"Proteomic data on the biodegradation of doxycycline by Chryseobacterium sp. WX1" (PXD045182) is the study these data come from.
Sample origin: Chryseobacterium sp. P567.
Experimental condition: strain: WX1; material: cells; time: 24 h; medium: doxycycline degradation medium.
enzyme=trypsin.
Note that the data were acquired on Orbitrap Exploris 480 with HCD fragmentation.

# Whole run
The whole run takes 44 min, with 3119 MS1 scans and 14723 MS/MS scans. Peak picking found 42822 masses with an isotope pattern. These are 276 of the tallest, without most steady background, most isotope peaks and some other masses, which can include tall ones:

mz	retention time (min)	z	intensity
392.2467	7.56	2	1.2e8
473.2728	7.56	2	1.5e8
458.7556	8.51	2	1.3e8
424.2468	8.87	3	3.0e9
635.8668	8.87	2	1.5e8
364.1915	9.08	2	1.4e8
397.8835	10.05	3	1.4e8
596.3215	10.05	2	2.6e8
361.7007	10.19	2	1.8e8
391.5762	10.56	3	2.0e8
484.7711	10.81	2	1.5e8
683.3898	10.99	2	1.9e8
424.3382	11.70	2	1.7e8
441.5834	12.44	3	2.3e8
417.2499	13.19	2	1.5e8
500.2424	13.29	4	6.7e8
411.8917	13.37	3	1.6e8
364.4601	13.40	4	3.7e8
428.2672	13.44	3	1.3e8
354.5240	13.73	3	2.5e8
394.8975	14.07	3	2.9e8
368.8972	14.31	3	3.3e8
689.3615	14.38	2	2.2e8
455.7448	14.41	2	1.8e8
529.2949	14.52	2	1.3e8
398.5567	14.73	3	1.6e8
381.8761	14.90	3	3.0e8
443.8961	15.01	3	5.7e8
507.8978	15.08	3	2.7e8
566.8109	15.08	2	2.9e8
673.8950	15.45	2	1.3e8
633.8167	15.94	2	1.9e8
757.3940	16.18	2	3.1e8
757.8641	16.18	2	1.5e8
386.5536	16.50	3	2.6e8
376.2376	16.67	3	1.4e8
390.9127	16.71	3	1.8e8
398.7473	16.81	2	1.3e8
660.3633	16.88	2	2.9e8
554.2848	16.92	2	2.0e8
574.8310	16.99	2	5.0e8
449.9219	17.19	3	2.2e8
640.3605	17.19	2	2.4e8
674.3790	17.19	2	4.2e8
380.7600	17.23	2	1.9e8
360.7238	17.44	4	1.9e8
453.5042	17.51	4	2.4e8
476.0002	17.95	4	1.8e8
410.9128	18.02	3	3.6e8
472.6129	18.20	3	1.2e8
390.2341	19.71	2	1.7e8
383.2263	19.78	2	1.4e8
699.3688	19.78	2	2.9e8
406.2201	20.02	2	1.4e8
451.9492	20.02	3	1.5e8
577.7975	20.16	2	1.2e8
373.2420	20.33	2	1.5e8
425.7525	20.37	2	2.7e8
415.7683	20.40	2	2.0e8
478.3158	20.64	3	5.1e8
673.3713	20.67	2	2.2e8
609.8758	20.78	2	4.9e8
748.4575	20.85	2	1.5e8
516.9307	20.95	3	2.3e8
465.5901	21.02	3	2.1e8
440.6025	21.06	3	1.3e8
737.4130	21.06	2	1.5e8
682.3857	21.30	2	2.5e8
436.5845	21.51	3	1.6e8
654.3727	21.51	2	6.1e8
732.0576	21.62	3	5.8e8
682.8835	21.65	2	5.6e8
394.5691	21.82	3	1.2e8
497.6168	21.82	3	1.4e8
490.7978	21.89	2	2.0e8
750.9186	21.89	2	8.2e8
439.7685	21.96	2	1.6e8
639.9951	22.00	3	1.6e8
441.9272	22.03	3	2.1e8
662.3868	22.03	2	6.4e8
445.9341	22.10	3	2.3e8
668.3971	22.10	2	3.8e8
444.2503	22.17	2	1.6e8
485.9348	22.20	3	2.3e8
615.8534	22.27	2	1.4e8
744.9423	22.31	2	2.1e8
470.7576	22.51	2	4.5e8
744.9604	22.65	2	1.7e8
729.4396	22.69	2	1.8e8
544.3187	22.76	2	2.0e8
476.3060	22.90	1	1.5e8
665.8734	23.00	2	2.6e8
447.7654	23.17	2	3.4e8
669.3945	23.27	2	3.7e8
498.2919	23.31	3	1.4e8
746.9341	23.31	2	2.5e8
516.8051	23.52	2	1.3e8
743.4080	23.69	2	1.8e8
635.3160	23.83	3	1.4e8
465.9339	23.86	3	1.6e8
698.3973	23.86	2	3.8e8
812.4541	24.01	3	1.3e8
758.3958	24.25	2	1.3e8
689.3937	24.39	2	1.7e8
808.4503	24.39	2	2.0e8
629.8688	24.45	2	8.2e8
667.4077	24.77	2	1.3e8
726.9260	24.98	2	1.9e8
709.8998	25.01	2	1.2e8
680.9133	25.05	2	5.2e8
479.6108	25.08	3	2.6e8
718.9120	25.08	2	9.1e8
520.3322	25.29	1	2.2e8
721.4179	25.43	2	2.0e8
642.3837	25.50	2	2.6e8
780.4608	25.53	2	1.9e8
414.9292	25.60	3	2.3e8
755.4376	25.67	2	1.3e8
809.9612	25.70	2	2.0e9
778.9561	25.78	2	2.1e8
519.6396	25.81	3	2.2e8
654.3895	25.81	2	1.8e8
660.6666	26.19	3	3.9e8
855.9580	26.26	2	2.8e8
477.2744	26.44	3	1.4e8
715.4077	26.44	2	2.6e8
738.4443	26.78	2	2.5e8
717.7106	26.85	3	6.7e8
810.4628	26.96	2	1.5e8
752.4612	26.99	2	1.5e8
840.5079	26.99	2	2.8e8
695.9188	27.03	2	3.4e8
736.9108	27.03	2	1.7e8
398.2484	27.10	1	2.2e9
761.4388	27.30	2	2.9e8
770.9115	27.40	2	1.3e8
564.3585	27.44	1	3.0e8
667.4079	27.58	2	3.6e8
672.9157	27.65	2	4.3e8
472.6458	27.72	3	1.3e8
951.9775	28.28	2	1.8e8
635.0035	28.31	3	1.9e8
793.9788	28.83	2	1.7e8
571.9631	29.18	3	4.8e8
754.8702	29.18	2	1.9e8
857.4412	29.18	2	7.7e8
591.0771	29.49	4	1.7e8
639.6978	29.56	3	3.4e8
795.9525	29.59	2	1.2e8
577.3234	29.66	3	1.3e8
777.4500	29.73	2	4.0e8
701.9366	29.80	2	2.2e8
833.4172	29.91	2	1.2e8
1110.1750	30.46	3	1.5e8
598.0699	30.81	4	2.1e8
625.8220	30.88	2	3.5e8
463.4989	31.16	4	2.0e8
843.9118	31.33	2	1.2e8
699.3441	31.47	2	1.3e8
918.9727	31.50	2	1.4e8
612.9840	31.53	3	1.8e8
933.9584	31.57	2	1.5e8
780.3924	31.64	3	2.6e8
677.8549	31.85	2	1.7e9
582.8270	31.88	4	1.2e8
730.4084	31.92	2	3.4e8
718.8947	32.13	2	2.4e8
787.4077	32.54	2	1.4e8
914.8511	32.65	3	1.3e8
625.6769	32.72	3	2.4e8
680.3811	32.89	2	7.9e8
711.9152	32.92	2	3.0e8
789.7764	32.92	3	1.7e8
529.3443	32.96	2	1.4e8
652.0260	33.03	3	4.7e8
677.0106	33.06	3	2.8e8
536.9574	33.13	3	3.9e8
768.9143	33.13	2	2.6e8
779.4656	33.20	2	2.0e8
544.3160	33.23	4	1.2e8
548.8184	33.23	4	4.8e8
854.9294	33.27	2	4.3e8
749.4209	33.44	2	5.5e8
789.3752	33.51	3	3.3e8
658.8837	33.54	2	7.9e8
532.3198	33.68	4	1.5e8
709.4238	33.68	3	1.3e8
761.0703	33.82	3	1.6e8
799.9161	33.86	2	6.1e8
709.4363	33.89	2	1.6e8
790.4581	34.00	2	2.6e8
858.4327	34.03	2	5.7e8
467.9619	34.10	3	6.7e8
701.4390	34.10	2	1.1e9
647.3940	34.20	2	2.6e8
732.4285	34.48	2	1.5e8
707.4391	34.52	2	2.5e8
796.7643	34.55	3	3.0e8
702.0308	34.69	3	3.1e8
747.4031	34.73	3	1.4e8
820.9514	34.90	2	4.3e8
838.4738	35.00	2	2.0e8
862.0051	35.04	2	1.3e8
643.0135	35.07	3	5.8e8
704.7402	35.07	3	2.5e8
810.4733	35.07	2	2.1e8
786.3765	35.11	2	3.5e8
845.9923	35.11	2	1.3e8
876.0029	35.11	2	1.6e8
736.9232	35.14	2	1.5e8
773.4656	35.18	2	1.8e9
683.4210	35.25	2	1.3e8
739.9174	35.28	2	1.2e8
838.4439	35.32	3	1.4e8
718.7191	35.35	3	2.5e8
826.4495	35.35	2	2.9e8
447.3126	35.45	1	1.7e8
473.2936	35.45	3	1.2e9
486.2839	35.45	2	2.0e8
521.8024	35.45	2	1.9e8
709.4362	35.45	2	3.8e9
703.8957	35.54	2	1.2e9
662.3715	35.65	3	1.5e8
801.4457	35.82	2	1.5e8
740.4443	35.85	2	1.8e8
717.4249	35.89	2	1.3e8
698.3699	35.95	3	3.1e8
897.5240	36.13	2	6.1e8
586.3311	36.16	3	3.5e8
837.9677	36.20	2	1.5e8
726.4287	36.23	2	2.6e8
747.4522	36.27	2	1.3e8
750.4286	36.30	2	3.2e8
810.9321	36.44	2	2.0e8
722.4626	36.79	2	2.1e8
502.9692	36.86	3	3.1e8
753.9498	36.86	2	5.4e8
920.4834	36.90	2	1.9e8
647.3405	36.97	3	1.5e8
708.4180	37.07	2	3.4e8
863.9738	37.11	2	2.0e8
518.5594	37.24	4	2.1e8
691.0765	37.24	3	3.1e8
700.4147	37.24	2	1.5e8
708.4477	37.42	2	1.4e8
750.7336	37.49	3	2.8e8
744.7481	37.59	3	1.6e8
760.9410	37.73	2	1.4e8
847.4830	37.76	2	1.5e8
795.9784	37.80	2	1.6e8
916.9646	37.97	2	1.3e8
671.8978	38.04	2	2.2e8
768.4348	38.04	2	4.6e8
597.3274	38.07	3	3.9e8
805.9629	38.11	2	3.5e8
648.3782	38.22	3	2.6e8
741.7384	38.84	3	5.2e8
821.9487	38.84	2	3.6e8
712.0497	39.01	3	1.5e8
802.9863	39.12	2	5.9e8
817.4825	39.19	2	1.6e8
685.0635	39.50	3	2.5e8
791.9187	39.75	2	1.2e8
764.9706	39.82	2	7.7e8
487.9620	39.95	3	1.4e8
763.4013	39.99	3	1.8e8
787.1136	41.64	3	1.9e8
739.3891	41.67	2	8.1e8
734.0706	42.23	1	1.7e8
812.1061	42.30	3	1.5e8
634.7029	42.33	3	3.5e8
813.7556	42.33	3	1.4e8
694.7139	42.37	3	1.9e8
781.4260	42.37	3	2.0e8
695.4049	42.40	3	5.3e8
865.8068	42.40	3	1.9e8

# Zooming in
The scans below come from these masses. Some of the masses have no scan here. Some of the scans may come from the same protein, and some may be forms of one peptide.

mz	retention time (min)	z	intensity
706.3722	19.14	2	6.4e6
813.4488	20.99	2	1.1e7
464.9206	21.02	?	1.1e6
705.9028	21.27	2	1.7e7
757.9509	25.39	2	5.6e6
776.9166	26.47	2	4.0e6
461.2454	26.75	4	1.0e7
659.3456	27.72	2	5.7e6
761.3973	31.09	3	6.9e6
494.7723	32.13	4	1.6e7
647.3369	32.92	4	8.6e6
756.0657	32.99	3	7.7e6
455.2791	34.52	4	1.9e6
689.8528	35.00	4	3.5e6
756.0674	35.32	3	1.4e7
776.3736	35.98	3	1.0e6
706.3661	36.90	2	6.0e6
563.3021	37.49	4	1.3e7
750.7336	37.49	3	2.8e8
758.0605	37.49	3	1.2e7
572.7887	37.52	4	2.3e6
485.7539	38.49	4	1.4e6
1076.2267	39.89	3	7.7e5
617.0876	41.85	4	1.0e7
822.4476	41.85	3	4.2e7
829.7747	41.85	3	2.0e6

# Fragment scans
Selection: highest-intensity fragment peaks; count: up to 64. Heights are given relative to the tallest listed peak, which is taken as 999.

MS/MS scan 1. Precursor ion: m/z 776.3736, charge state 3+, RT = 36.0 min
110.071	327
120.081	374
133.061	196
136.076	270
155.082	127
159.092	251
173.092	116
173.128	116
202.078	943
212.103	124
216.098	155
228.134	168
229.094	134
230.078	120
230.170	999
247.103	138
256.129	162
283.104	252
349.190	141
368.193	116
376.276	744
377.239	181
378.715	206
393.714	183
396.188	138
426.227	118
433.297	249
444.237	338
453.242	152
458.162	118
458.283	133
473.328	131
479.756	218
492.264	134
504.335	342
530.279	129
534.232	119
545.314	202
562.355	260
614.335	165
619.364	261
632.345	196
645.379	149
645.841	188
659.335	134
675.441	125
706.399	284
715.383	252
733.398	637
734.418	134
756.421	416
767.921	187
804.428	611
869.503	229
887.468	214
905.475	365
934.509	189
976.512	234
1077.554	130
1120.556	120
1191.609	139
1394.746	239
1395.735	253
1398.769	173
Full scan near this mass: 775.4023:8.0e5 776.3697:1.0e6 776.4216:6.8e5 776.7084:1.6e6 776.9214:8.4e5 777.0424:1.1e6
Assignment: (+229.16)-EVSSTATATNVQTWFGGNNN
Conf.: 99%
Peaks accounted for:
  230.17 tag ion
  733.40 b5
  804.43 b6
  120.08 immonium F
  905.48 b7
  715.38 b5-18
  159.09 immonium W
  976.51 b8
  887.47 b7-18
  545.31 b3
  133.06 y1
  632.35 b4
  614.34 b4-18
  1191.61 b10
  247.10 y2
  229.09 y2-18
  458.28 b2
  1077.55 b9
  230.08 y2-17
  458.16 y5-17

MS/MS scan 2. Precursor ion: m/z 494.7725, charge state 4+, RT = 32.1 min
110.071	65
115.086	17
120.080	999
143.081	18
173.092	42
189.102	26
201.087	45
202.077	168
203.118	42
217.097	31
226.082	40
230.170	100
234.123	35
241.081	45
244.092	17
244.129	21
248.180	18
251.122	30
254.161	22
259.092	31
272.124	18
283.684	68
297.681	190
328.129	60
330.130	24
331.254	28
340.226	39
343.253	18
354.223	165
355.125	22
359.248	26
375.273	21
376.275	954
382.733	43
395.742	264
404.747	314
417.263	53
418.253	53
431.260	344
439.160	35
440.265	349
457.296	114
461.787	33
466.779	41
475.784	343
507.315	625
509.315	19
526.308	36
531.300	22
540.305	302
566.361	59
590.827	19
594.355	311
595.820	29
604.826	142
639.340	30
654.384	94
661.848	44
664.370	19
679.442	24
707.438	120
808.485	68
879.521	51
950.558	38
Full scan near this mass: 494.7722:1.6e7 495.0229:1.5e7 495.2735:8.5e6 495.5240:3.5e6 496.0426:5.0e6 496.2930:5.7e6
Assignment: (+229.16)-INHLTAAEENFMK(+229.16)
Conf.: 99%
Peaks accounted for:
  120.08 immonium F
  376.28 y1
  507.32 y2
  440.27 b6^2+
  431.26 b6-18^2+
  475.78 b7^2+
  404.75 b5^2+
  594.36 b3
  540.31 b8^2+
  395.74 b5-18^2+
  297.68 b3^2+
  354.22 b4^2+
  604.83 b9^2+
  707.44 b4
  457.30 b2
  230.17 tag ion
  654.38 y3
  808.49 b5
  110.07 immonium H
  566.36 a3
  879.52 b6
  201.09 internal AE
  241.08 internal EE-18
  661.85 b10^2+
  173.09 internal TA
  466.78 b7-18^2+
  226.08 internal EN-18
  950.56 b7
  259.09 internal EE
  595.82 b9-18^2+
  359.25 y1-17
  330.13 internal AEE
  679.44 a4
  254.16 y2^2+
  531.30 b8-18^2+
  244.13 internal TAA
  143.08 internal AA
  272.12 internal AAE
  343.25 b1
  244.09 internal EN
  115.09 internal AA-28

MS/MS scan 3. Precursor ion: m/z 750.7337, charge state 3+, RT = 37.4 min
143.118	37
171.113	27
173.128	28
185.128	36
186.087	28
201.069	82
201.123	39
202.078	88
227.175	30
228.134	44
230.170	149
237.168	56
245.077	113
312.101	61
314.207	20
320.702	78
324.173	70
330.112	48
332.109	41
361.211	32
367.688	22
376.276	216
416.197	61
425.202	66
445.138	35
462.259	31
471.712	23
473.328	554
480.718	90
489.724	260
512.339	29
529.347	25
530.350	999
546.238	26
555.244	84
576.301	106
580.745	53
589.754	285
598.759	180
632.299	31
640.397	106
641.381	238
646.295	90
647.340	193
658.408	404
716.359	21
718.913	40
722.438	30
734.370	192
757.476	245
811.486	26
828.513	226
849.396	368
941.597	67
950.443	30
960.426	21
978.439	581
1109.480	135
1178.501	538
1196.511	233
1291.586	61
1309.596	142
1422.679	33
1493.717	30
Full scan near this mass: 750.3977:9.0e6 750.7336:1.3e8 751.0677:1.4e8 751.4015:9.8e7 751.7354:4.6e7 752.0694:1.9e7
Assignment: (+229.16)-MTNASDEMSLLAVQGPK(+229.16)
Conf.: 99%
Peaks accounted for:
  530.35 y3
  978.44 b7
  473.33 y2
  1178.50 b9-18
  658.41 y4
  849.40 b6
  757.48 y5
  641.38 y4-17
  1196.51 b9
  828.51 y6
  376.28 y1
  647.34 b4
  734.37 b5
  230.17 tag ion
  1309.60 b10
  1109.48 b8
  245.08 internal DE
  576.30 b3
  640.40 y4-18
  941.60 y7
  1291.59 b10-18
  237.17 y2^2+
  228.13 internal VQ
  332.11 internal SDE
  201.12 internal SL
  143.12 internal AV-28
  185.13 internal LA
  1422.68 b11
  361.21 b1
  462.26 b2
  1493.72 b12
  227.18 internal LL
  950.44 a7
  512.34 y3-18
  173.13 internal SL-28
  186.09 internal NA
  171.11 internal AV
  811.49 y6-17
  716.36 b5-18
  960.43 b7-18
  314.21 internal SLL

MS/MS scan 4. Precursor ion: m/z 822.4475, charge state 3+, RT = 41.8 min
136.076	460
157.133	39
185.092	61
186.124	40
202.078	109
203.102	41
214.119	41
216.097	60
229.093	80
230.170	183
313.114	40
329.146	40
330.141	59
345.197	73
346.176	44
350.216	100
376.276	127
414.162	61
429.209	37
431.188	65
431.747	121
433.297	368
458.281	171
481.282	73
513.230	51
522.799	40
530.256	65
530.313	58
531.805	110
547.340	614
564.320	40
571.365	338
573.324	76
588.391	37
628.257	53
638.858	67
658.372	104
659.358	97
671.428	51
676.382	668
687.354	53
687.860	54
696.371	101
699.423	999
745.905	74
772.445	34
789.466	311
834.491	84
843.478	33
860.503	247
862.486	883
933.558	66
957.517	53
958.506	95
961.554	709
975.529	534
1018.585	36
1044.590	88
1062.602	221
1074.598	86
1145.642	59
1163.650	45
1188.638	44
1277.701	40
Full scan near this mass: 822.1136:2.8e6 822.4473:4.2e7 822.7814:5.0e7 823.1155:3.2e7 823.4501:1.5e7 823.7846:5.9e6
Assignment: (+229.16)-DLLQYVTTNNVDALENGK(+229.16)
Conf.: 99%
Peaks accounted for:
  699.42 b4
  862.49 b5
  961.55 b6
  676.38 y4
  547.34 y3
  975.53 y7
  136.08 immonium Y
  433.30 y2
  571.37 b3
  789.47 y5
  860.50 y6
  1062.60 b7
  230.17 tag ion
  458.28 b2
  376.28 y1
  658.37 y4-18
  659.36 y4-17
  958.51 y7-17
  1044.59 b7-18
  1074.60 y8
  834.49 a5
  229.09 internal NN
  345.20 b1
  933.56 a6
  431.19 internal TTNN
  185.09 internal TT-18
  216.10 internal TN
  330.14 internal TNN
  1145.64 b8-18
  530.31 y3-17
  957.52 y7-18
  671.43 a4
  1163.65 b8
  1188.64 y9
  203.10 internal TT
  214.12 internal NV
  1277.70 b9
  329.15 internal NVD
  186.12 internal NV-28
  429.21 internal TNNV
  772.45 y5-17
  843.48 y6-17

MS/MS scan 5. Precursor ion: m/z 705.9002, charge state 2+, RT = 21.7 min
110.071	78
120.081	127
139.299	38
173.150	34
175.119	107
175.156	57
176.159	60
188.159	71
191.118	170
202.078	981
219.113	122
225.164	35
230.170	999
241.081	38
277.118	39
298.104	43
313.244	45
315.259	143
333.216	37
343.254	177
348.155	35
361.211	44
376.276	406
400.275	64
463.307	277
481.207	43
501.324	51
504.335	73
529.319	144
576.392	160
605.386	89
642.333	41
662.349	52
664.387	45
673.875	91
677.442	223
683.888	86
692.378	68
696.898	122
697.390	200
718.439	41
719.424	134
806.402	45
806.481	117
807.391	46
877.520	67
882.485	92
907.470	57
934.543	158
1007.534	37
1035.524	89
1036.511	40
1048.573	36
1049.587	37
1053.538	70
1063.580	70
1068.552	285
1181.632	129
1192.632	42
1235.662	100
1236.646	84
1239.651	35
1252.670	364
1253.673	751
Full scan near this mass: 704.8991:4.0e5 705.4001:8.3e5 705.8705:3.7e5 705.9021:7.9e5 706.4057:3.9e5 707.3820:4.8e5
Assignment: (+229.16)-IGEYNTQK(+229.16)
Conf.: 99%
Peaks accounted for:
  230.17 tag ion
  376.28 y1
  1068.55 y7
  697.39 prec-17^2+
  343.25 b1
  529.32 b3
  315.26 a1
  719.42 y4
  696.90 prec-18^2+
  882.49 y5
  1035.52 b7
  605.39 y3
  504.34 y2
  692.38 b4
  400.28 b2
  907.47 b6
  501.32 a3
  664.39 a4
  1007.53 a7

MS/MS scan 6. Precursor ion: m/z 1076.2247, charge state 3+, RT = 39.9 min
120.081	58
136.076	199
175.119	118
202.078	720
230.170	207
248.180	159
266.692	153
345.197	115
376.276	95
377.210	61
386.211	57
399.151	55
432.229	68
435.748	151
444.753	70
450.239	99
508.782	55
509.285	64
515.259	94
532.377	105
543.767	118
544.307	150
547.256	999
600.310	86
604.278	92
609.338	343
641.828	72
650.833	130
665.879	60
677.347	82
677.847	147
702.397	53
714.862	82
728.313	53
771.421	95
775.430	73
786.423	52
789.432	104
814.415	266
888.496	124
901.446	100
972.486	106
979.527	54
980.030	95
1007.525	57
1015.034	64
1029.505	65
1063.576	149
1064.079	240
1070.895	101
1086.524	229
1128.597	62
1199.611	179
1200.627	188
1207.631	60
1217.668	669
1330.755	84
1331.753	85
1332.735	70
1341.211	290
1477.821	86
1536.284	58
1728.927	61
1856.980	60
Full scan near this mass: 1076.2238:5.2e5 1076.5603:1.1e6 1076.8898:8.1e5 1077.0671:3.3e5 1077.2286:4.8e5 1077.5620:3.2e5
Assignment: (+229.16)-DSN(+0.98)GPISAGGITAGASYFIPLSSEGDRK(+229.16)
Conf.: 99%
Peaks accounted for:
  547.26 b3
  1217.67 y9
  609.34 y9^2+
  814.42 b6
  1086.52 b10
  230.17 tag ion
  136.08 immonium Y
  1199.61 b11
  266.69 y2^2+
  345.20 b1
  972.49 b8
  532.38 y2
  901.45 b7
  376.28 y1
  604.28 b4
  1477.82 y11
  1331.75 y10 isotope
  1330.76 y10
  432.23 b2
  1029.51 b9
  665.88 y10^2+
  120.08 immonium F
  1007.53 y7
  786.42 a6

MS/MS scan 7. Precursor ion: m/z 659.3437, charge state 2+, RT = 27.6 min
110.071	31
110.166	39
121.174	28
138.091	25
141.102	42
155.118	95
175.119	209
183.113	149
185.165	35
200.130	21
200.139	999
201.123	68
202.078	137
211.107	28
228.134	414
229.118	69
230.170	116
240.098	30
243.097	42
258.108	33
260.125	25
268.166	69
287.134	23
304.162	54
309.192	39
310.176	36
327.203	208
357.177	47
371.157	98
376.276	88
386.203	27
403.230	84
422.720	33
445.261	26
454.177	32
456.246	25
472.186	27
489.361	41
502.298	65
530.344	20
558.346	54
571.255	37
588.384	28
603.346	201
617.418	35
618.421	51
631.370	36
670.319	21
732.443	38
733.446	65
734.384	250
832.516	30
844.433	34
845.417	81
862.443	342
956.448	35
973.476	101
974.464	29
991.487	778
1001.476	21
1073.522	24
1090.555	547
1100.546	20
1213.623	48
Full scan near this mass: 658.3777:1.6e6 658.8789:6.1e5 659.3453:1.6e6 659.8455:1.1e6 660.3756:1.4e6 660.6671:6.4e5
Assignment: NLVEQMTVVER
Conf.: 99%
Peaks accounted for:
  200.14 a2
  991.49 y8
  1090.56 y9
  228.13 b2
  862.44 y7
  734.38 y6
  175.12 y1
  327.20 b3
  603.35 y5
  183.11 internal TV-18
  973.48 y8-18
  403.23 y3
  845.42 y7-17
  229.12 internal VE
  201.12 internal TV
  502.30 y4
  304.16 y2
  357.18 internal VEQ
  309.19 b3-18
  310.18 b3-17
  844.43 y7-18
  422.72 y7-18^2+
  258.11 internal EQ
  240.10 internal EQ-18
  974.46 y8-17
  211.11 b2-17
  386.20 y3-17
  456.25 b4
  1073.52 y9-17
  287.13 y2-17

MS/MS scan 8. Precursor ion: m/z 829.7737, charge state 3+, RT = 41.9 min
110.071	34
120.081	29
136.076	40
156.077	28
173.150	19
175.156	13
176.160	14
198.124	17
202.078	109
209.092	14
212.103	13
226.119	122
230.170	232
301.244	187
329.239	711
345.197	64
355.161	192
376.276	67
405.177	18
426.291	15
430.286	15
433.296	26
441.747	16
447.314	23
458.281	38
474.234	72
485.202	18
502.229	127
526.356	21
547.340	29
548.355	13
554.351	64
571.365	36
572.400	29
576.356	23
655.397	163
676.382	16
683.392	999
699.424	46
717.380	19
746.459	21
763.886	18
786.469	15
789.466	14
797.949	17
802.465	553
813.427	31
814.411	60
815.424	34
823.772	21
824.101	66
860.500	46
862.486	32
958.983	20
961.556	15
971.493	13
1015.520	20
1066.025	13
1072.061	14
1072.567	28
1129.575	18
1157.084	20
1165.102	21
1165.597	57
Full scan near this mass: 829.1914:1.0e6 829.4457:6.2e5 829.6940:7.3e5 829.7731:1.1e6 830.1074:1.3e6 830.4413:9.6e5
Assignment: (+229.16)-DLLQYVTTNNVDALENGK(+229.16) plus a sodium ion in place of a proton (+21.982 Da), site not determined
Conf.: 40%
Next best: other (60%)
Peaks accounted for:
  230.17 tag ion
  376.28 y1
  824.10 prec-17^3+
  345.20 b1
  699.42 b4
  860.50 y6
  136.08 immonium Y
  458.28 b2
  571.37 b3
  862.49 b5
  547.34 y3
  1072.57 y17^2+ isotope
  433.30 y2
  823.77 prec-18^3+
  1015.52 y16^2+
  958.98 y15^2+
  763.89 y12^2+
  676.38 y4
  961.56 b6
  430.29 a2
  1072.06 y17^2+
  789.47 y5

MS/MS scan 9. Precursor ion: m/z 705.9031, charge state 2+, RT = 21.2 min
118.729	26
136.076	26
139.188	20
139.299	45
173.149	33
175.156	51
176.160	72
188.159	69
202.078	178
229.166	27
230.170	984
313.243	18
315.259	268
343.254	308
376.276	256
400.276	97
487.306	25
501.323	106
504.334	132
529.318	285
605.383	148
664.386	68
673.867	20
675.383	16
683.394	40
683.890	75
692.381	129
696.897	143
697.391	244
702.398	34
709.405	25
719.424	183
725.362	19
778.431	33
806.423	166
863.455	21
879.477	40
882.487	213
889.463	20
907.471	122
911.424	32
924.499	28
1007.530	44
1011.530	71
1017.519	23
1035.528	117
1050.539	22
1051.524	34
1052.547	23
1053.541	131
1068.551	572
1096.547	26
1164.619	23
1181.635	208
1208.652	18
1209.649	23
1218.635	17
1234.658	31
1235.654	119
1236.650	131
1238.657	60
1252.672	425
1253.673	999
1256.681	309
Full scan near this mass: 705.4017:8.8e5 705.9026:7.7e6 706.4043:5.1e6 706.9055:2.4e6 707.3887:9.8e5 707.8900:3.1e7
Same precursor as scan 5. Shared peaks include scan 5's b6, b7, y1, y2, y3, y4, y5 and y7.
Assignment: (+229.16)-IGEYNTQK(+229.16)
Conf.: 99%
Peaks accounted for:
  230.17 tag ion
  1068.55 y7
  343.25 b1
  529.32 b3
  315.26 a1
  376.28 y1
  697.39 prec-17^2+
  882.49 y5
  719.42 y4
  806.42 b5
  605.38 y3
  696.90 prec-18^2+
  504.33 y2
  692.38 b4
  907.47 b6
  1035.53 b7
  501.32 a3
  400.28 b2
  1011.53 y6
  664.39 a4
  1007.53 a7
  879.48 a6
  1051.52 y7-17
  702.40 y4-17
  778.43 a5
  136.08 immonium Y
  487.31 y2-17
  1017.52 b7-18
  1050.54 y7-18
  889.46 b6-18

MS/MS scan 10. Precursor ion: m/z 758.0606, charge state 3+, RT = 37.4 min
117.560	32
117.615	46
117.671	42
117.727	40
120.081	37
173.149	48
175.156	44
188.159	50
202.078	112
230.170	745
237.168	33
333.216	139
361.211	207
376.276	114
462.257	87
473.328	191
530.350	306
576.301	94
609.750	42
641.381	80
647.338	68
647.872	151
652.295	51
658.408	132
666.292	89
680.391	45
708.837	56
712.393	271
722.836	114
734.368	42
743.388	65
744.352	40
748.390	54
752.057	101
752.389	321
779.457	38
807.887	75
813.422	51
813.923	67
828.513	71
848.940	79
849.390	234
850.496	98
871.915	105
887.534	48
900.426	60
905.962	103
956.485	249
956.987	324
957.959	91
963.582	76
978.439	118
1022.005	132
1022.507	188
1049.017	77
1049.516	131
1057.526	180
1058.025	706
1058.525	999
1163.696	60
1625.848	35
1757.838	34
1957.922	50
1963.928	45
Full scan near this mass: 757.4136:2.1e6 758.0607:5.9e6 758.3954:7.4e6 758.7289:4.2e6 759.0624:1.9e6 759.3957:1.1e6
Assignment: unassigned

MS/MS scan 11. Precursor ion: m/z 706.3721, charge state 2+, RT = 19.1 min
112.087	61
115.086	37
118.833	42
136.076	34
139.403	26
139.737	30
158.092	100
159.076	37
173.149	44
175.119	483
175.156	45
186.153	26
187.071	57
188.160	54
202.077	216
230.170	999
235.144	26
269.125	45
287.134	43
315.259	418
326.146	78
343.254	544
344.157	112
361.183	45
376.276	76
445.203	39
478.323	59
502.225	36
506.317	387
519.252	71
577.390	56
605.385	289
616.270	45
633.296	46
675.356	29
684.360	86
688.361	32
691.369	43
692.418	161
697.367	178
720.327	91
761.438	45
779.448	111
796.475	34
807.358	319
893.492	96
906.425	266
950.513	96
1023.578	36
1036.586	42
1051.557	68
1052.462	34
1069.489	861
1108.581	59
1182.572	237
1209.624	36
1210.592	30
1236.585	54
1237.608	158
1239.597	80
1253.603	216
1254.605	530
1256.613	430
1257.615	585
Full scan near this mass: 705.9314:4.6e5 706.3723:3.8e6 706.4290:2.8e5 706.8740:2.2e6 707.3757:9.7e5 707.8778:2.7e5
Assignment: (+229.16)-IYVSSNGTGER
Conf.: 99%
Peaks accounted for:
  230.17 tag ion
  1069.49 y10
  343.25 b1
  175.12 y1
  315.26 a1
  506.32 b2
  807.36 y8
  605.39 b3
  906.43 y9
  697.37 prec-18^2+
  692.42 b4
  344.16 y3-17
  779.45 b5
  158.09 y1-17
  950.51 b7
  893.49 b6
  720.33 y7
  519.25 y5
  1051.56 b8
  112.09 immonium R-17
  1108.58 b9
  478.32 a2
  187.07 internal GE
  577.39 a3
  633.30 y6
  761.44 b5-18
  616.27 y6-17
  361.18 y3
  287.13 y2-17
  445.20 y4-17
  159.08 internal GT
  502.23 y5-17
  1052.46 y10-17
  136.08 immonium Y

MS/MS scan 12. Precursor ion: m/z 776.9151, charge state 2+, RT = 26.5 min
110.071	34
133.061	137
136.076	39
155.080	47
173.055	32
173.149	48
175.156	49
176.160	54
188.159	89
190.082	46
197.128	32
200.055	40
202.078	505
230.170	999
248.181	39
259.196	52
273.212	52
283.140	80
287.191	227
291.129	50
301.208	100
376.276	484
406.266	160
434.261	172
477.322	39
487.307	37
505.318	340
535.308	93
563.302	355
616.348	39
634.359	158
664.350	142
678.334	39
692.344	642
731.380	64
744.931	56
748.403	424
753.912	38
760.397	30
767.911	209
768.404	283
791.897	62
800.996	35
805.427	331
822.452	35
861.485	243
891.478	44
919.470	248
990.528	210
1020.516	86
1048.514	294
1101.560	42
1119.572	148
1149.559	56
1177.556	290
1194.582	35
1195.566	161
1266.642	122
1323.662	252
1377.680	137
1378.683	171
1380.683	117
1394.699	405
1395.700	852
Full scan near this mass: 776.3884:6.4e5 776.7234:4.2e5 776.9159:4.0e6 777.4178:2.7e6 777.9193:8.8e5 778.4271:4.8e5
Assignment: (+229.16)-GFEEINEEK(+229.16)
Conf.: 99%
Peaks accounted for:
  230.17 tag ion
  692.34 b4
  376.28 y1
  748.40 y4
  563.30 b3
  505.32 y2
  805.43 b5
  1048.51 b7
  1177.56 b8
  768.40 prec-17^2+
  919.47 b6
  861.49 y5
  287.19 b1
  990.53 y6
  767.91 prec-18^2+
  434.26 b2
  406.27 a2
  634.36 y3
  1119.57 y7
  664.35 a4
  1266.64 y8
  535.31 a3
  1020.52 a7
  731.38 y4-17
  1149.56 a8
  259.20 a1
  891.48 a6
  1101.56 y7-18
  616.35 y3-18
  487.31 y2-18

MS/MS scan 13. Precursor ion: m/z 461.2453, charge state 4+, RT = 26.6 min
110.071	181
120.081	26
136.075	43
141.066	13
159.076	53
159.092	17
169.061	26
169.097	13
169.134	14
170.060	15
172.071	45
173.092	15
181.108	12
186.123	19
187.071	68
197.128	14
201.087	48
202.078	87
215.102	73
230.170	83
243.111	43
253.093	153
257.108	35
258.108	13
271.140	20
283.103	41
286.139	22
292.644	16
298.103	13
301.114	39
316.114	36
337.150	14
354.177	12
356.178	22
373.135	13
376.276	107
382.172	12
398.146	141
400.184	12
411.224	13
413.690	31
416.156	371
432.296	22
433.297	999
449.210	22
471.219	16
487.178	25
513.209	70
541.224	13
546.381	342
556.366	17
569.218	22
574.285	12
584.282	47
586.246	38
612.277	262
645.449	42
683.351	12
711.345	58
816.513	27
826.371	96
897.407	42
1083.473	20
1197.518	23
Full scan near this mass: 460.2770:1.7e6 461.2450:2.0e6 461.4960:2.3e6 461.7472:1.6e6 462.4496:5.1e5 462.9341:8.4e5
Assignment: HDYPVVDAEGNVIGK(+229.16)
Conf.: 99%
Peaks accounted for:
  433.30 y2
  416.16 b3
  546.38 y3
  612.28 b5
  110.07 immonium H
  253.09 b2
  398.15 b3-18
  376.28 y1
  826.37 b7
  230.17 tag ion
  215.10 internal VD
  513.21 b4
  187.07 internal DA
  711.35 b6
  159.08 internal DA-28
  201.09 internal AE
  584.28 a5
  172.07 internal GN
  136.08 immonium Y
  897.41 b8
  645.45 y4
  283.10 internal EGN-18
  301.11 internal EGN
  316.11 internal DAE
  257.11 b4^2+
  413.69 b7^2+
  816.51 y6
  1197.52 b11
  286.14 internal VDA
  356.18 b6^2+
  449.21 b8^2+
  271.14 internal GNV
  1083.47 b10
  173.09 internal AE-28
  197.13 internal PV
  169.13 internal PV-28
  298.10 internal DAE-18
  411.22 internal PVVD
  373.14 internal DAEG
  258.11 internal AEG
  400.18 internal EGNV
  683.35 a6

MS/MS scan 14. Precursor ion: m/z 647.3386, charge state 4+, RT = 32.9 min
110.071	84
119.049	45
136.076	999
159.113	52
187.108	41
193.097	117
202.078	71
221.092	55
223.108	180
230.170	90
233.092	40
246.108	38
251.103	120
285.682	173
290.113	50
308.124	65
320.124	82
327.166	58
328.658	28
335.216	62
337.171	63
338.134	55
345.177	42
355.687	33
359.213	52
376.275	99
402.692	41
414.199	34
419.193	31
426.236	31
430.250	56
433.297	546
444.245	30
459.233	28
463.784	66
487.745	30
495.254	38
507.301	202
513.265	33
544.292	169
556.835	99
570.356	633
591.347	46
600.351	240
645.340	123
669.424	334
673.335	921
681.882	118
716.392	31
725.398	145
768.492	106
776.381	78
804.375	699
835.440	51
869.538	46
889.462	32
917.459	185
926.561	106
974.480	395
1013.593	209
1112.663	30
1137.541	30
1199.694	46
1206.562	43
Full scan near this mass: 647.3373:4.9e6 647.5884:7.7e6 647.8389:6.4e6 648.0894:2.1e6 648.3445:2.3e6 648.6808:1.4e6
Assignment: (+229.16)-EANEMLGYSYSVSGTVVHGK(+229.16)
Conf.: 99%
Peaks accounted for:
  136.08 immonium Y
  673.34 b4
  804.38 b5
  570.36 y3
  433.30 y2
  974.48 b7
  669.42 y4
  600.35 y10^2+
  1013.59 y8
  507.30 y8^2+
  917.46 b6
  223.11 internal YS-28
  285.68 y3^2+
  544.29 b3
  725.40 y12^2+
  645.34 a4
  251.10 internal YS
  681.88 y11^2+
  193.10 internal GY-28
  926.56 y7
  768.49 y5
  556.84 y9^2+
  376.28 y1
  230.17 tag ion
  110.07 immonium H
  320.12 internal SYS-18
  776.38 a5
  463.78 y7^2+
  308.12 internal GYS
  335.22 y4^2+
  430.25 b2
  338.13 internal SYS
  221.09 internal GY
  159.11 internal SV-28
  359.21 b1
  835.44 y14^2+
  290.11 internal GYS-18
  1199.69 y10
  591.35 y10-18^2+
  869.54 y6
  1206.56 b9-18
  345.18 internal VSGT
  187.11 internal SV
  233.09 internal YS-18
  246.11 internal SGT
  889.46 a6
  716.39 y12-18^2+
  1112.66 y9
  1137.54 b8

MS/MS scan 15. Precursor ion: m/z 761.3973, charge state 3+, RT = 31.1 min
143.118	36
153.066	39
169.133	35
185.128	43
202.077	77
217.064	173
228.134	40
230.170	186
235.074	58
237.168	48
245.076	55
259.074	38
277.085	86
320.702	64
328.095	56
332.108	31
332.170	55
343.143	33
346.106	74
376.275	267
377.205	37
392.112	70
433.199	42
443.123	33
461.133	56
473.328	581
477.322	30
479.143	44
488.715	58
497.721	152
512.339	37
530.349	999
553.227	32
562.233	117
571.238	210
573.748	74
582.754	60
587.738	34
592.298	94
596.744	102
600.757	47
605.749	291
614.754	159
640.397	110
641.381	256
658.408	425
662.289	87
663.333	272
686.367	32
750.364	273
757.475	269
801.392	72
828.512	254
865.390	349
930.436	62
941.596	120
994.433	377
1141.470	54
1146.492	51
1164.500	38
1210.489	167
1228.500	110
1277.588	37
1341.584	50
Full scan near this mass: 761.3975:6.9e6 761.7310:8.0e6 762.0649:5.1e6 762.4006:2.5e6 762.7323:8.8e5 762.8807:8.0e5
Relative to scan 3, the neutral mass is about 31.99 Da heavier. The peaks in common include that scan's y1, y2, y2^2+, y3, y4, y5, y6 and y7. Shifted by that mass: that scan's b8 to 1141.47, b9 to 1228.50, b10 to 1341.58.
Assignment: (+229.16)-M(+15.99)TNASDEM(+15.99)SLLAVQGPK(+229.16)
Conf.: 99%
Peaks accounted for:
  530.35 y3
  473.33 y2
  658.41 y4
  994.43 b7
  865.39 b6
  750.36 b5
  663.33 b4
  757.48 y5
  376.28 y1
  641.38 y4-17
  828.51 y6
  230.17 tag ion
  217.06 internal M(+15.99)S-18
  1210.49 b9-18
  941.60 y7
  1228.50 b9
  640.40 y4-18
  592.30 b3
  277.09 internal EM(+15.99)
  801.39 b6-64
  392.11 internal DEM(+15.99)
  930.44 b7-64
  235.07 internal M(+15.99)S
  245.08 internal DE
  1141.47 b8
  1341.58 b10
  237.17 y2^2+
  479.14 internal SDEM(+15.99)
  185.13 internal LA
  228.13 internal VQ
  259.07 internal EM(+15.99)-18
  1164.50 b9-64
  512.34 y3-18
  1277.59 b10-64
  377.21 b1
  686.37 b5-64
  332.11 internal SDE

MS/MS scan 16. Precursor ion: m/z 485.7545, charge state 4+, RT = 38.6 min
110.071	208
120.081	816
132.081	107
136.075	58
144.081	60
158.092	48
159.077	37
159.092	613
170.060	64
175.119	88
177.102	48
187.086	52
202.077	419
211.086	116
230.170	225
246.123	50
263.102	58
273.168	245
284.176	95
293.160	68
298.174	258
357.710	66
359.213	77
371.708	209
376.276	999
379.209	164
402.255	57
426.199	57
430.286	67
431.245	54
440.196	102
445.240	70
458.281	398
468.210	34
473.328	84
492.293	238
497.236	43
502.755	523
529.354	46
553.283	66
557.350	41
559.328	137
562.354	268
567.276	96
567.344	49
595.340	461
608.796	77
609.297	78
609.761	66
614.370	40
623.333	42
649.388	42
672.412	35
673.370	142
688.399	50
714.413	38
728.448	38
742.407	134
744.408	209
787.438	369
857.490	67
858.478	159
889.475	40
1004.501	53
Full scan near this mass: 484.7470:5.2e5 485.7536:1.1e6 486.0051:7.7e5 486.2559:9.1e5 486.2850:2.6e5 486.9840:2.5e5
Assignment: (+229.16)-LDHFFDETGSWK(+229.16)
Conf.: 99%
Peaks accounted for:
  376.28 y1
  120.08 immonium F
  159.09 immonium W
  502.76 b6^2+
  595.34 b3
  458.28 b2
  562.35 y2
  298.17 b3^2+
  273.17 y2-17^2+
  230.17 tag ion
  371.71 b4^2+
  110.07 immonium H
  742.41 b4
  567.28 b7^2+
  609.30 b8-18^2+ isotope
  608.80 b8-18^2+
  445.24 b5^2+
  430.29 a2
  263.10 internal FD
  1004.50 b6
  688.40 y4-18
  567.34 a3
  649.39 y3
  889.48 b5
  714.41 a4
  159.08 internal TG

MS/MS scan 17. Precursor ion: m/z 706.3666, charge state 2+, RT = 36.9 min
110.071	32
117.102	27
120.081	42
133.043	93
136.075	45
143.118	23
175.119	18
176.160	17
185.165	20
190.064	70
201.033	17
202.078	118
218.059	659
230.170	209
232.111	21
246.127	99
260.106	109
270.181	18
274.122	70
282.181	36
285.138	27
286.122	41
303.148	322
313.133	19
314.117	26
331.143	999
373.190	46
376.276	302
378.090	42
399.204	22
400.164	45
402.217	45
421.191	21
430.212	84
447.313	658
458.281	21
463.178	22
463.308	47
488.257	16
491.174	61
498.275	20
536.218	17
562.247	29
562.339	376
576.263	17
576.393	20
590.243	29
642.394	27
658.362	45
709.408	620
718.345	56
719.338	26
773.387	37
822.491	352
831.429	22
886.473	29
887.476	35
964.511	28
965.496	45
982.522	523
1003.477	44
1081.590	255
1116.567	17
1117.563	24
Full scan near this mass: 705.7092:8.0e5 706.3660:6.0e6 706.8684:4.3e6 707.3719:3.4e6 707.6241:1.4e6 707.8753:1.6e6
Assignment: C(+57.02)GIVC(+57.02)LFDAK(+229.16)
Conf.: 99%
Peaks accounted for:
  331.14 b3
  218.06 b2
  447.31 y2
  709.41 y4
  982.52 y6
  562.34 y3
  822.49 y5
  303.15 a3
  376.28 y1
  1081.59 y7
  230.17 tag ion
  260.11 internal VC(+57.02)
  246.13 internal C(+57.02)L-28
  133.04 a1
  430.21 b4
  274.12 internal C(+57.02)L
  190.06 a2
  373.19 internal IVC(+57.02)
  402.22 a4
  965.50 y6-17
  120.08 immonium F
  562.25 a5
  590.24 b5
  964.51 y6-18
  232.11 internal VC(+57.02)-28
  421.19 internal C(+57.02)LF
  313.13 b3-18
  270.18 internal GIV
  536.22 internal C(+57.02)LFD

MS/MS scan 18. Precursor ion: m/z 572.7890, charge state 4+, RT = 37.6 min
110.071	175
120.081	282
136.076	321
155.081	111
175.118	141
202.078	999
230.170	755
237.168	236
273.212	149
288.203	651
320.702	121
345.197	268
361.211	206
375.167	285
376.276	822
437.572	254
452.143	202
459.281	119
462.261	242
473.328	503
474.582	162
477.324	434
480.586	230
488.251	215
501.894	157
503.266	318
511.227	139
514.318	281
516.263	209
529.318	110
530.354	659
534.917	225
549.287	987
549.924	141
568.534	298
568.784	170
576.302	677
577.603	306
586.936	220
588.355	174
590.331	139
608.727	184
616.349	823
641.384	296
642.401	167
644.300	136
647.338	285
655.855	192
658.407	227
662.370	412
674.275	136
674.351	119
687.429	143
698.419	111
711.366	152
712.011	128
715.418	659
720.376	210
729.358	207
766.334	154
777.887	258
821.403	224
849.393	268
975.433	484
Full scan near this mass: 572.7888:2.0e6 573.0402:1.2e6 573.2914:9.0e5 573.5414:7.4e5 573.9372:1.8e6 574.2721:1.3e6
Assignment: no peptide assigned

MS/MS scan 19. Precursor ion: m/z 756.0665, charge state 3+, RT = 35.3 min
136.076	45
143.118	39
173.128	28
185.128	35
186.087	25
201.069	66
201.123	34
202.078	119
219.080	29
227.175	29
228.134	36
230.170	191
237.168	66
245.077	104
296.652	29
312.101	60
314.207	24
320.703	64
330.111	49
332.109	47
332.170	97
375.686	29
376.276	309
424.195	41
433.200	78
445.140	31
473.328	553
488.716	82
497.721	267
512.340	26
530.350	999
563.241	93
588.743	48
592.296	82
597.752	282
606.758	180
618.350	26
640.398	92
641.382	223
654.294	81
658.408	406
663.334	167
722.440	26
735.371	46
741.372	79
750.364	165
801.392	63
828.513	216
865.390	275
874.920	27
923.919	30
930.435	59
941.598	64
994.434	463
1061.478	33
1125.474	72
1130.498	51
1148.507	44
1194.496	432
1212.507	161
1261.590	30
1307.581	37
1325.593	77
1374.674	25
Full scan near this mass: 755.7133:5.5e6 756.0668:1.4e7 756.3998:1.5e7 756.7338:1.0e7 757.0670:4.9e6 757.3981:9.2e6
Against scan 15, this peptide measures about 15.99 Da lighter. The peaks in common include scan 15's b7, y1, y2, y2^2+, y3, y4, y6 and y7. Shifted by that mass: that scan's b8 to 1125.47, b9 to 1212.51, b10 to 1325.59.
Assignment: (+229.16)-M(+15.99)TNASDEMSLLAVQGPK(+229.16)
Conf.: 99%
Peaks accounted for:
  530.35 y3
  473.33 y2
  994.43 b7
  1194.50 b9-18
  658.41 y4
  376.28 y1
  865.39 b6
  641.38 y4-17
  828.51 y6
  230.17 tag ion
  663.33 b4
  750.36 b5
  1212.51 b9
  245.08 internal DE
  640.40 y4-18
  592.30 b3
  1325.59 b10
  1125.47 b8
  237.17 y2^2+
  201.07 internal MS-18
  941.60 y7
  801.39 b6-64
  930.44 b7-64
  332.11 internal SDE
  1148.51 b9-64
  1307.58 b10-18
  228.13 internal VQ
  185.13 internal LA
  201.12 internal SL
  1061.48 b8-64
  1261.59 b10-64
  227.18 internal LL
  219.08 internal MS
  173.13 internal SL-28
  512.34 y3-18
  1374.67 b11-64
  186.09 internal NA
  314.21 internal SLL

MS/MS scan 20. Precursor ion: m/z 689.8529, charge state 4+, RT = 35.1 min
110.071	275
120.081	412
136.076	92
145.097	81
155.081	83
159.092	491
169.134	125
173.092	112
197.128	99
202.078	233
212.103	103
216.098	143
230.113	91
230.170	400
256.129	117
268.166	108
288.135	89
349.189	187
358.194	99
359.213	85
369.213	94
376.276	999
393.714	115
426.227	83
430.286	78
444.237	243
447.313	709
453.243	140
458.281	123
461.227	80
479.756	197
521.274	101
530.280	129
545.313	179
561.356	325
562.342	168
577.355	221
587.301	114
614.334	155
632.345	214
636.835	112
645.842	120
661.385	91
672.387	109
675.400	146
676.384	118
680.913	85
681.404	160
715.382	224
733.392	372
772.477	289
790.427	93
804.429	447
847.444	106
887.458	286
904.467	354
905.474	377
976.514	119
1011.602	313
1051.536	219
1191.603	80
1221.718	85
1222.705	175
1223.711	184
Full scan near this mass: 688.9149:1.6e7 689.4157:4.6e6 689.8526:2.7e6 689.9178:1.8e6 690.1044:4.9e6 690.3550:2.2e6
Assignment: (+229.16)-EVSSTATATNVQTWFGGN(+0.98)NNAK(+229.16)
Conf.: 45%
Next best: (+229.16)-EVSSTATATNVQTWFGGNNN(+0.98)AK(+229.16) (30%); (+229.16)-EVSSTATATNVQTWFGGNN(+0.98)NAK(+229.16) (20%)
Too few site-determining ions to place the modification firmly.
Peaks accounted for (first sequence):
  376.28 y1
  447.31 y2
  159.09 immonium W
  804.43 b6
  120.08 immonium F
  230.17 tag ion
  905.47 b7
  733.39 b5
  904.47 y7
  561.36 y3
  715.38 b5-18
  1051.54 y8
  632.35 b4
  545.31 b3
  614.33 b4-18
  675.40 y4
  216.10 internal TN
  458.28 b2
  976.51 b8
  173.09 internal TA
  847.44 y6
  212.10 internal QT-18
  790.43 y5
  230.11 internal QT
  288.14 internal TW
  359.21 b1
  155.08 internal TA-18
  145.10 internal TA-28
  1191.60 b10
  430.29 a2

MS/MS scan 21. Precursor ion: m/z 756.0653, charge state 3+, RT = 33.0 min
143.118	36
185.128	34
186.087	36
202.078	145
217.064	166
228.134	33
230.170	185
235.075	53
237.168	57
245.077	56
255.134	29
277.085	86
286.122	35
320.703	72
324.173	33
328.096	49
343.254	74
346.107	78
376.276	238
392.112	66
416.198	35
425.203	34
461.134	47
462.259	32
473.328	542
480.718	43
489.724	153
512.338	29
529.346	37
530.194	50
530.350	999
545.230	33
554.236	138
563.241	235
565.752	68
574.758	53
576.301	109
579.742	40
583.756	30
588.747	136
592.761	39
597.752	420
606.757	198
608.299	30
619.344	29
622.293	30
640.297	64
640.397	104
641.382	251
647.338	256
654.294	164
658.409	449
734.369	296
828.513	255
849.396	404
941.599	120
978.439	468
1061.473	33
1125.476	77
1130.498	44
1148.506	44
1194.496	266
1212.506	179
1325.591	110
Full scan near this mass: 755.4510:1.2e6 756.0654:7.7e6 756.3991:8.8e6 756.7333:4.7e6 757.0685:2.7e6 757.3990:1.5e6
Same precursor as scan 19, but 2 min earlier. A modification may sit on another residue here, which would move the fragments between the two sites. Recurring here: that scan's b10, y1, y2, y2^2+, y3, y4, y6 and y7.
Assignment: (+229.16)-MTNASDEM(+15.99)SLLAVQGPK(+229.16)
Conf.: 99%
Peaks accounted for:
  530.35 y3
  473.33 y2
  978.44 b7
  658.41 y4
  849.40 b6
  734.37 b5
  1194.50 b9-18
  647.34 b4
  828.51 y6
  641.38 y4-17
  376.28 y1
  230.17 tag ion
  1212.51 b9
  217.06 internal M(+15.99)S-18
  941.60 y7
  1325.59 b10
  576.30 b3
  640.40 y4-18
  277.09 internal EM(+15.99)
  1125.48 b8
  392.11 internal DEM(+15.99)
  237.17 y2^2+
  245.08 internal DE
  235.08 internal M(+15.99)S
  1148.51 b9-64
  186.09 internal NA
  185.13 internal LA
  1061.47 b8-64
  228.13 internal VQ
  462.26 b2
  619.34 a4
  512.34 y3-18

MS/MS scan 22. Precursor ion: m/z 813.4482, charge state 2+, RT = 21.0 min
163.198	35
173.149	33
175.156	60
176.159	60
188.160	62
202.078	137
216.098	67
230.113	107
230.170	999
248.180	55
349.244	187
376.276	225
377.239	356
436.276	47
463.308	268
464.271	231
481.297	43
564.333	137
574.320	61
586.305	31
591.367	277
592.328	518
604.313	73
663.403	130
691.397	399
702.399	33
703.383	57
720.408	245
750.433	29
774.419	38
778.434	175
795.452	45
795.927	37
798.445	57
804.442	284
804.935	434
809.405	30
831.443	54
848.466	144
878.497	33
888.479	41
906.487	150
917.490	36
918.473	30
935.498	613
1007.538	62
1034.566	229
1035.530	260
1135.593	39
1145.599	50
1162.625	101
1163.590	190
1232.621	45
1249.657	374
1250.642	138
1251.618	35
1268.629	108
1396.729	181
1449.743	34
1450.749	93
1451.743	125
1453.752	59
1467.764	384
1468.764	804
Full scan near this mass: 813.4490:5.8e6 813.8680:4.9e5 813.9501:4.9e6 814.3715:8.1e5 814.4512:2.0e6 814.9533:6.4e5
Assignment: (+229.16)-FSQVSQEQSK(+229.16)
Conf.: 99%
Peaks accounted for:
  230.17 tag ion
  935.50 y6
  592.33 b3
  804.94 prec-17^2+
  691.40 b4
  1249.66 y9
  377.24 b1
  804.44 prec-18^2+
  591.37 y3
  463.31 y2
  1035.53 b7
  720.41 y4
  464.27 b2
  1034.57 y7
  376.28 y1
  1163.59 b8
  349.24 a1
  778.43 b5
  906.49 b6
  848.47 y5
  564.33 a3
  663.40 a4
  1162.63 y8
  216.10 internal SQ
  1007.54 a7
  574.32 b3-18
  703.38 y4-17
  831.44 y5-17
  436.28 a2
  1232.62 b9-18
  888.48 b6-18
  1135.59 a8
  917.49 y6-18
  878.50 a6
  702.40 y4-18
  918.47 y6-17
  750.43 a5

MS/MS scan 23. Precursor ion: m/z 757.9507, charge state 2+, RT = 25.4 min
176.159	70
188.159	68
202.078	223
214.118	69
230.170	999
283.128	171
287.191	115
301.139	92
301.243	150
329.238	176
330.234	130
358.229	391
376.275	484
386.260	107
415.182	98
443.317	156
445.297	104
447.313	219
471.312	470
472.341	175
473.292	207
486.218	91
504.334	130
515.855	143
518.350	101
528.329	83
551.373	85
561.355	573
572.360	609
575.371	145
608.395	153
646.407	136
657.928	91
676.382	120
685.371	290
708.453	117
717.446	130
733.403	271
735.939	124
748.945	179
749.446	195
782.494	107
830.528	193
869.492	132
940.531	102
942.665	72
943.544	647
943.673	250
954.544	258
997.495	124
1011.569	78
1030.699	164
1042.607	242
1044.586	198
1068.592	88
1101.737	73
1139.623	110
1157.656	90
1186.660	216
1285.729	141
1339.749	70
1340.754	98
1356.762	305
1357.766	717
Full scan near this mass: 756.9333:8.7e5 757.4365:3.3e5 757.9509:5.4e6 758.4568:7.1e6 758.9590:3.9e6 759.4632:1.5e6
Assignment: (+229.16)-VGSPDLAAAQK(+229.16)
Conf.: 99%
Peaks accounted for:
  230.17 tag ion
  376.28 y1
  685.37 b5
  1042.61 y8
  1186.66 y10
  473.29 b3
  749.45 prec-18^2+ isotope
  830.53 y6
  748.95 prec-18^2+
  329.24 b1
  301.24 a1
  575.37 y3
  646.41 y4
  869.49 b7
  504.33 y2
  717.45 y5
  1139.62 b10
  386.26 b2
  445.30 a3
  940.53 b8
  1011.57 b9
  214.12 internal AAA

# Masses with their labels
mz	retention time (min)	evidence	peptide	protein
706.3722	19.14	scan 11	(+229.16)-IYVSSNGTGER	Uncharacterized protein (A0A411DSN5)
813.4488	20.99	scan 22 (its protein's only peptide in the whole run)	(+229.16)-FSQVSQEQSK(+229.16)	Peptidase domain-containing ABC transporter (A0A411DSP6) (rests on one peptide)
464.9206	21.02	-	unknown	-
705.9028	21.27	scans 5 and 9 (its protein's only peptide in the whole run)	(+229.16)-IGEYNTQK(+229.16)	GLPGLI family protein (A0A4U8VML4) (rests on one peptide)
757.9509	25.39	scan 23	(+229.16)-VGSPDLAAAQK(+229.16)	asparagine synthase (glutamine-hydrolyzing) (A0AAD0YZP2)
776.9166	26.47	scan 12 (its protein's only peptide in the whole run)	(+229.16)-GFEEINEEK(+229.16)	SMC family ATPase (A0A411DPD4) (rests on one peptide)
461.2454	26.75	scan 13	HDYPVVDAEGNVIGK(+229.16)	a variant or close relative of gcvT
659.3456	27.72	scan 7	NLVEQMTVVER	Sigma-54-dependent Fis family transcriptional regulator (A0A411DP93)
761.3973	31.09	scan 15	(+229.16)-M(+15.99)TNASDEM(+15.99)SLLAVQGPK(+229.16)	gcvT
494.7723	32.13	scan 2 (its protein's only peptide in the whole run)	(+229.16)-INHLTAAEENFMK(+229.16)	Transcriptional regulator (A0A411DT96) (rests on one peptide)
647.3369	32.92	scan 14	(+229.16)-EANEMLGYSYSVSGTVVHGK(+229.16)	Riboflavin biosynthesis protein (A0A411DMY9)
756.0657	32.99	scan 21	(+229.16)-MTNASDEM(+15.99)SLLAVQGPK(+229.16)	gcvT
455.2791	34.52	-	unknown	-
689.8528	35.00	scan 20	(+229.16)-EVSSTATATNVQTWFGGN(+0.98)NNAK(+229.16) (site uncertain)	Uncharacterized protein (A0A411DSN5)
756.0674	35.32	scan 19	(+229.16)-M(+15.99)TNASDEMSLLAVQGPK(+229.16)	gcvT
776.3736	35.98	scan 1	(+229.16)-EVSSTATATNVQTWFGGNNN	Uncharacterized protein (A0A411DSN5)
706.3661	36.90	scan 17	C(+57.02)GIVC(+57.02)LFDAK(+229.16)	asparagine synthase (glutamine-hydrolyzing) (A0AAD0YZP2)
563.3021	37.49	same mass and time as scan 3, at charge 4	(+229.16)-MTNASDEMSLLAVQGPK(+229.16)	gcvT
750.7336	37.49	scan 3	(+229.16)-MTNASDEMSLLAVQGPK(+229.16)	gcvT
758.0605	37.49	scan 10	unknown	-
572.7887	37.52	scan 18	unknown	-
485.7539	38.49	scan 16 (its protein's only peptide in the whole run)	(+229.16)-LDHFFDETGSWK(+229.16)	RNA polymerase sigma factor (A0A411DLL4) (rests on one peptide)
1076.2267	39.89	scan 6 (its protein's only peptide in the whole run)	(+229.16)-DSN(+0.98)GPISAGGITAGASYFIPLSSEGDRK(+229.16)	Type IX secretion system membrane protein PorP/SprF (A0A411DPK8) (rests on one peptide)
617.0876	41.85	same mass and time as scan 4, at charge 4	(+229.16)-DLLQYVTTNNVDALENGK(+229.16)	gcvT
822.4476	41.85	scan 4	(+229.16)-DLLQYVTTNNVDALENGK(+229.16)	gcvT
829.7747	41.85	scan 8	(+229.16)-DLLQYVTTNNVDALENGK(+229.16) + a sodium ion in place of a proton (+21.982 Da) (site open) (only a guess)	gcvT, if the peptide is right

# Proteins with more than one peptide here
- Scans 1, 11 and 20: 3 peptides of Uncharacterized protein (EU348_20175, A0A411DSN5, Chryseobacterium indologenes). These scans cover residues 46-67 and 96-106 of its 170 residues.
- Scans 3, 4, 13, 15, 19 and 21: 3 peptides of Aminomethyltransferase (gcvT, A0A411DM20, Chryseobacterium indologenes) or of its close relatives. Scan 8 may belong here too.
- Scans 17 and 23: 2 peptides of asparagine synthase (glutamine-hydrolyzing) (EG352_20065, A0AAD0YZP2, Chryseobacterium indologenes). These scans cover residues 2-11 and 276-286 of its 555 residues.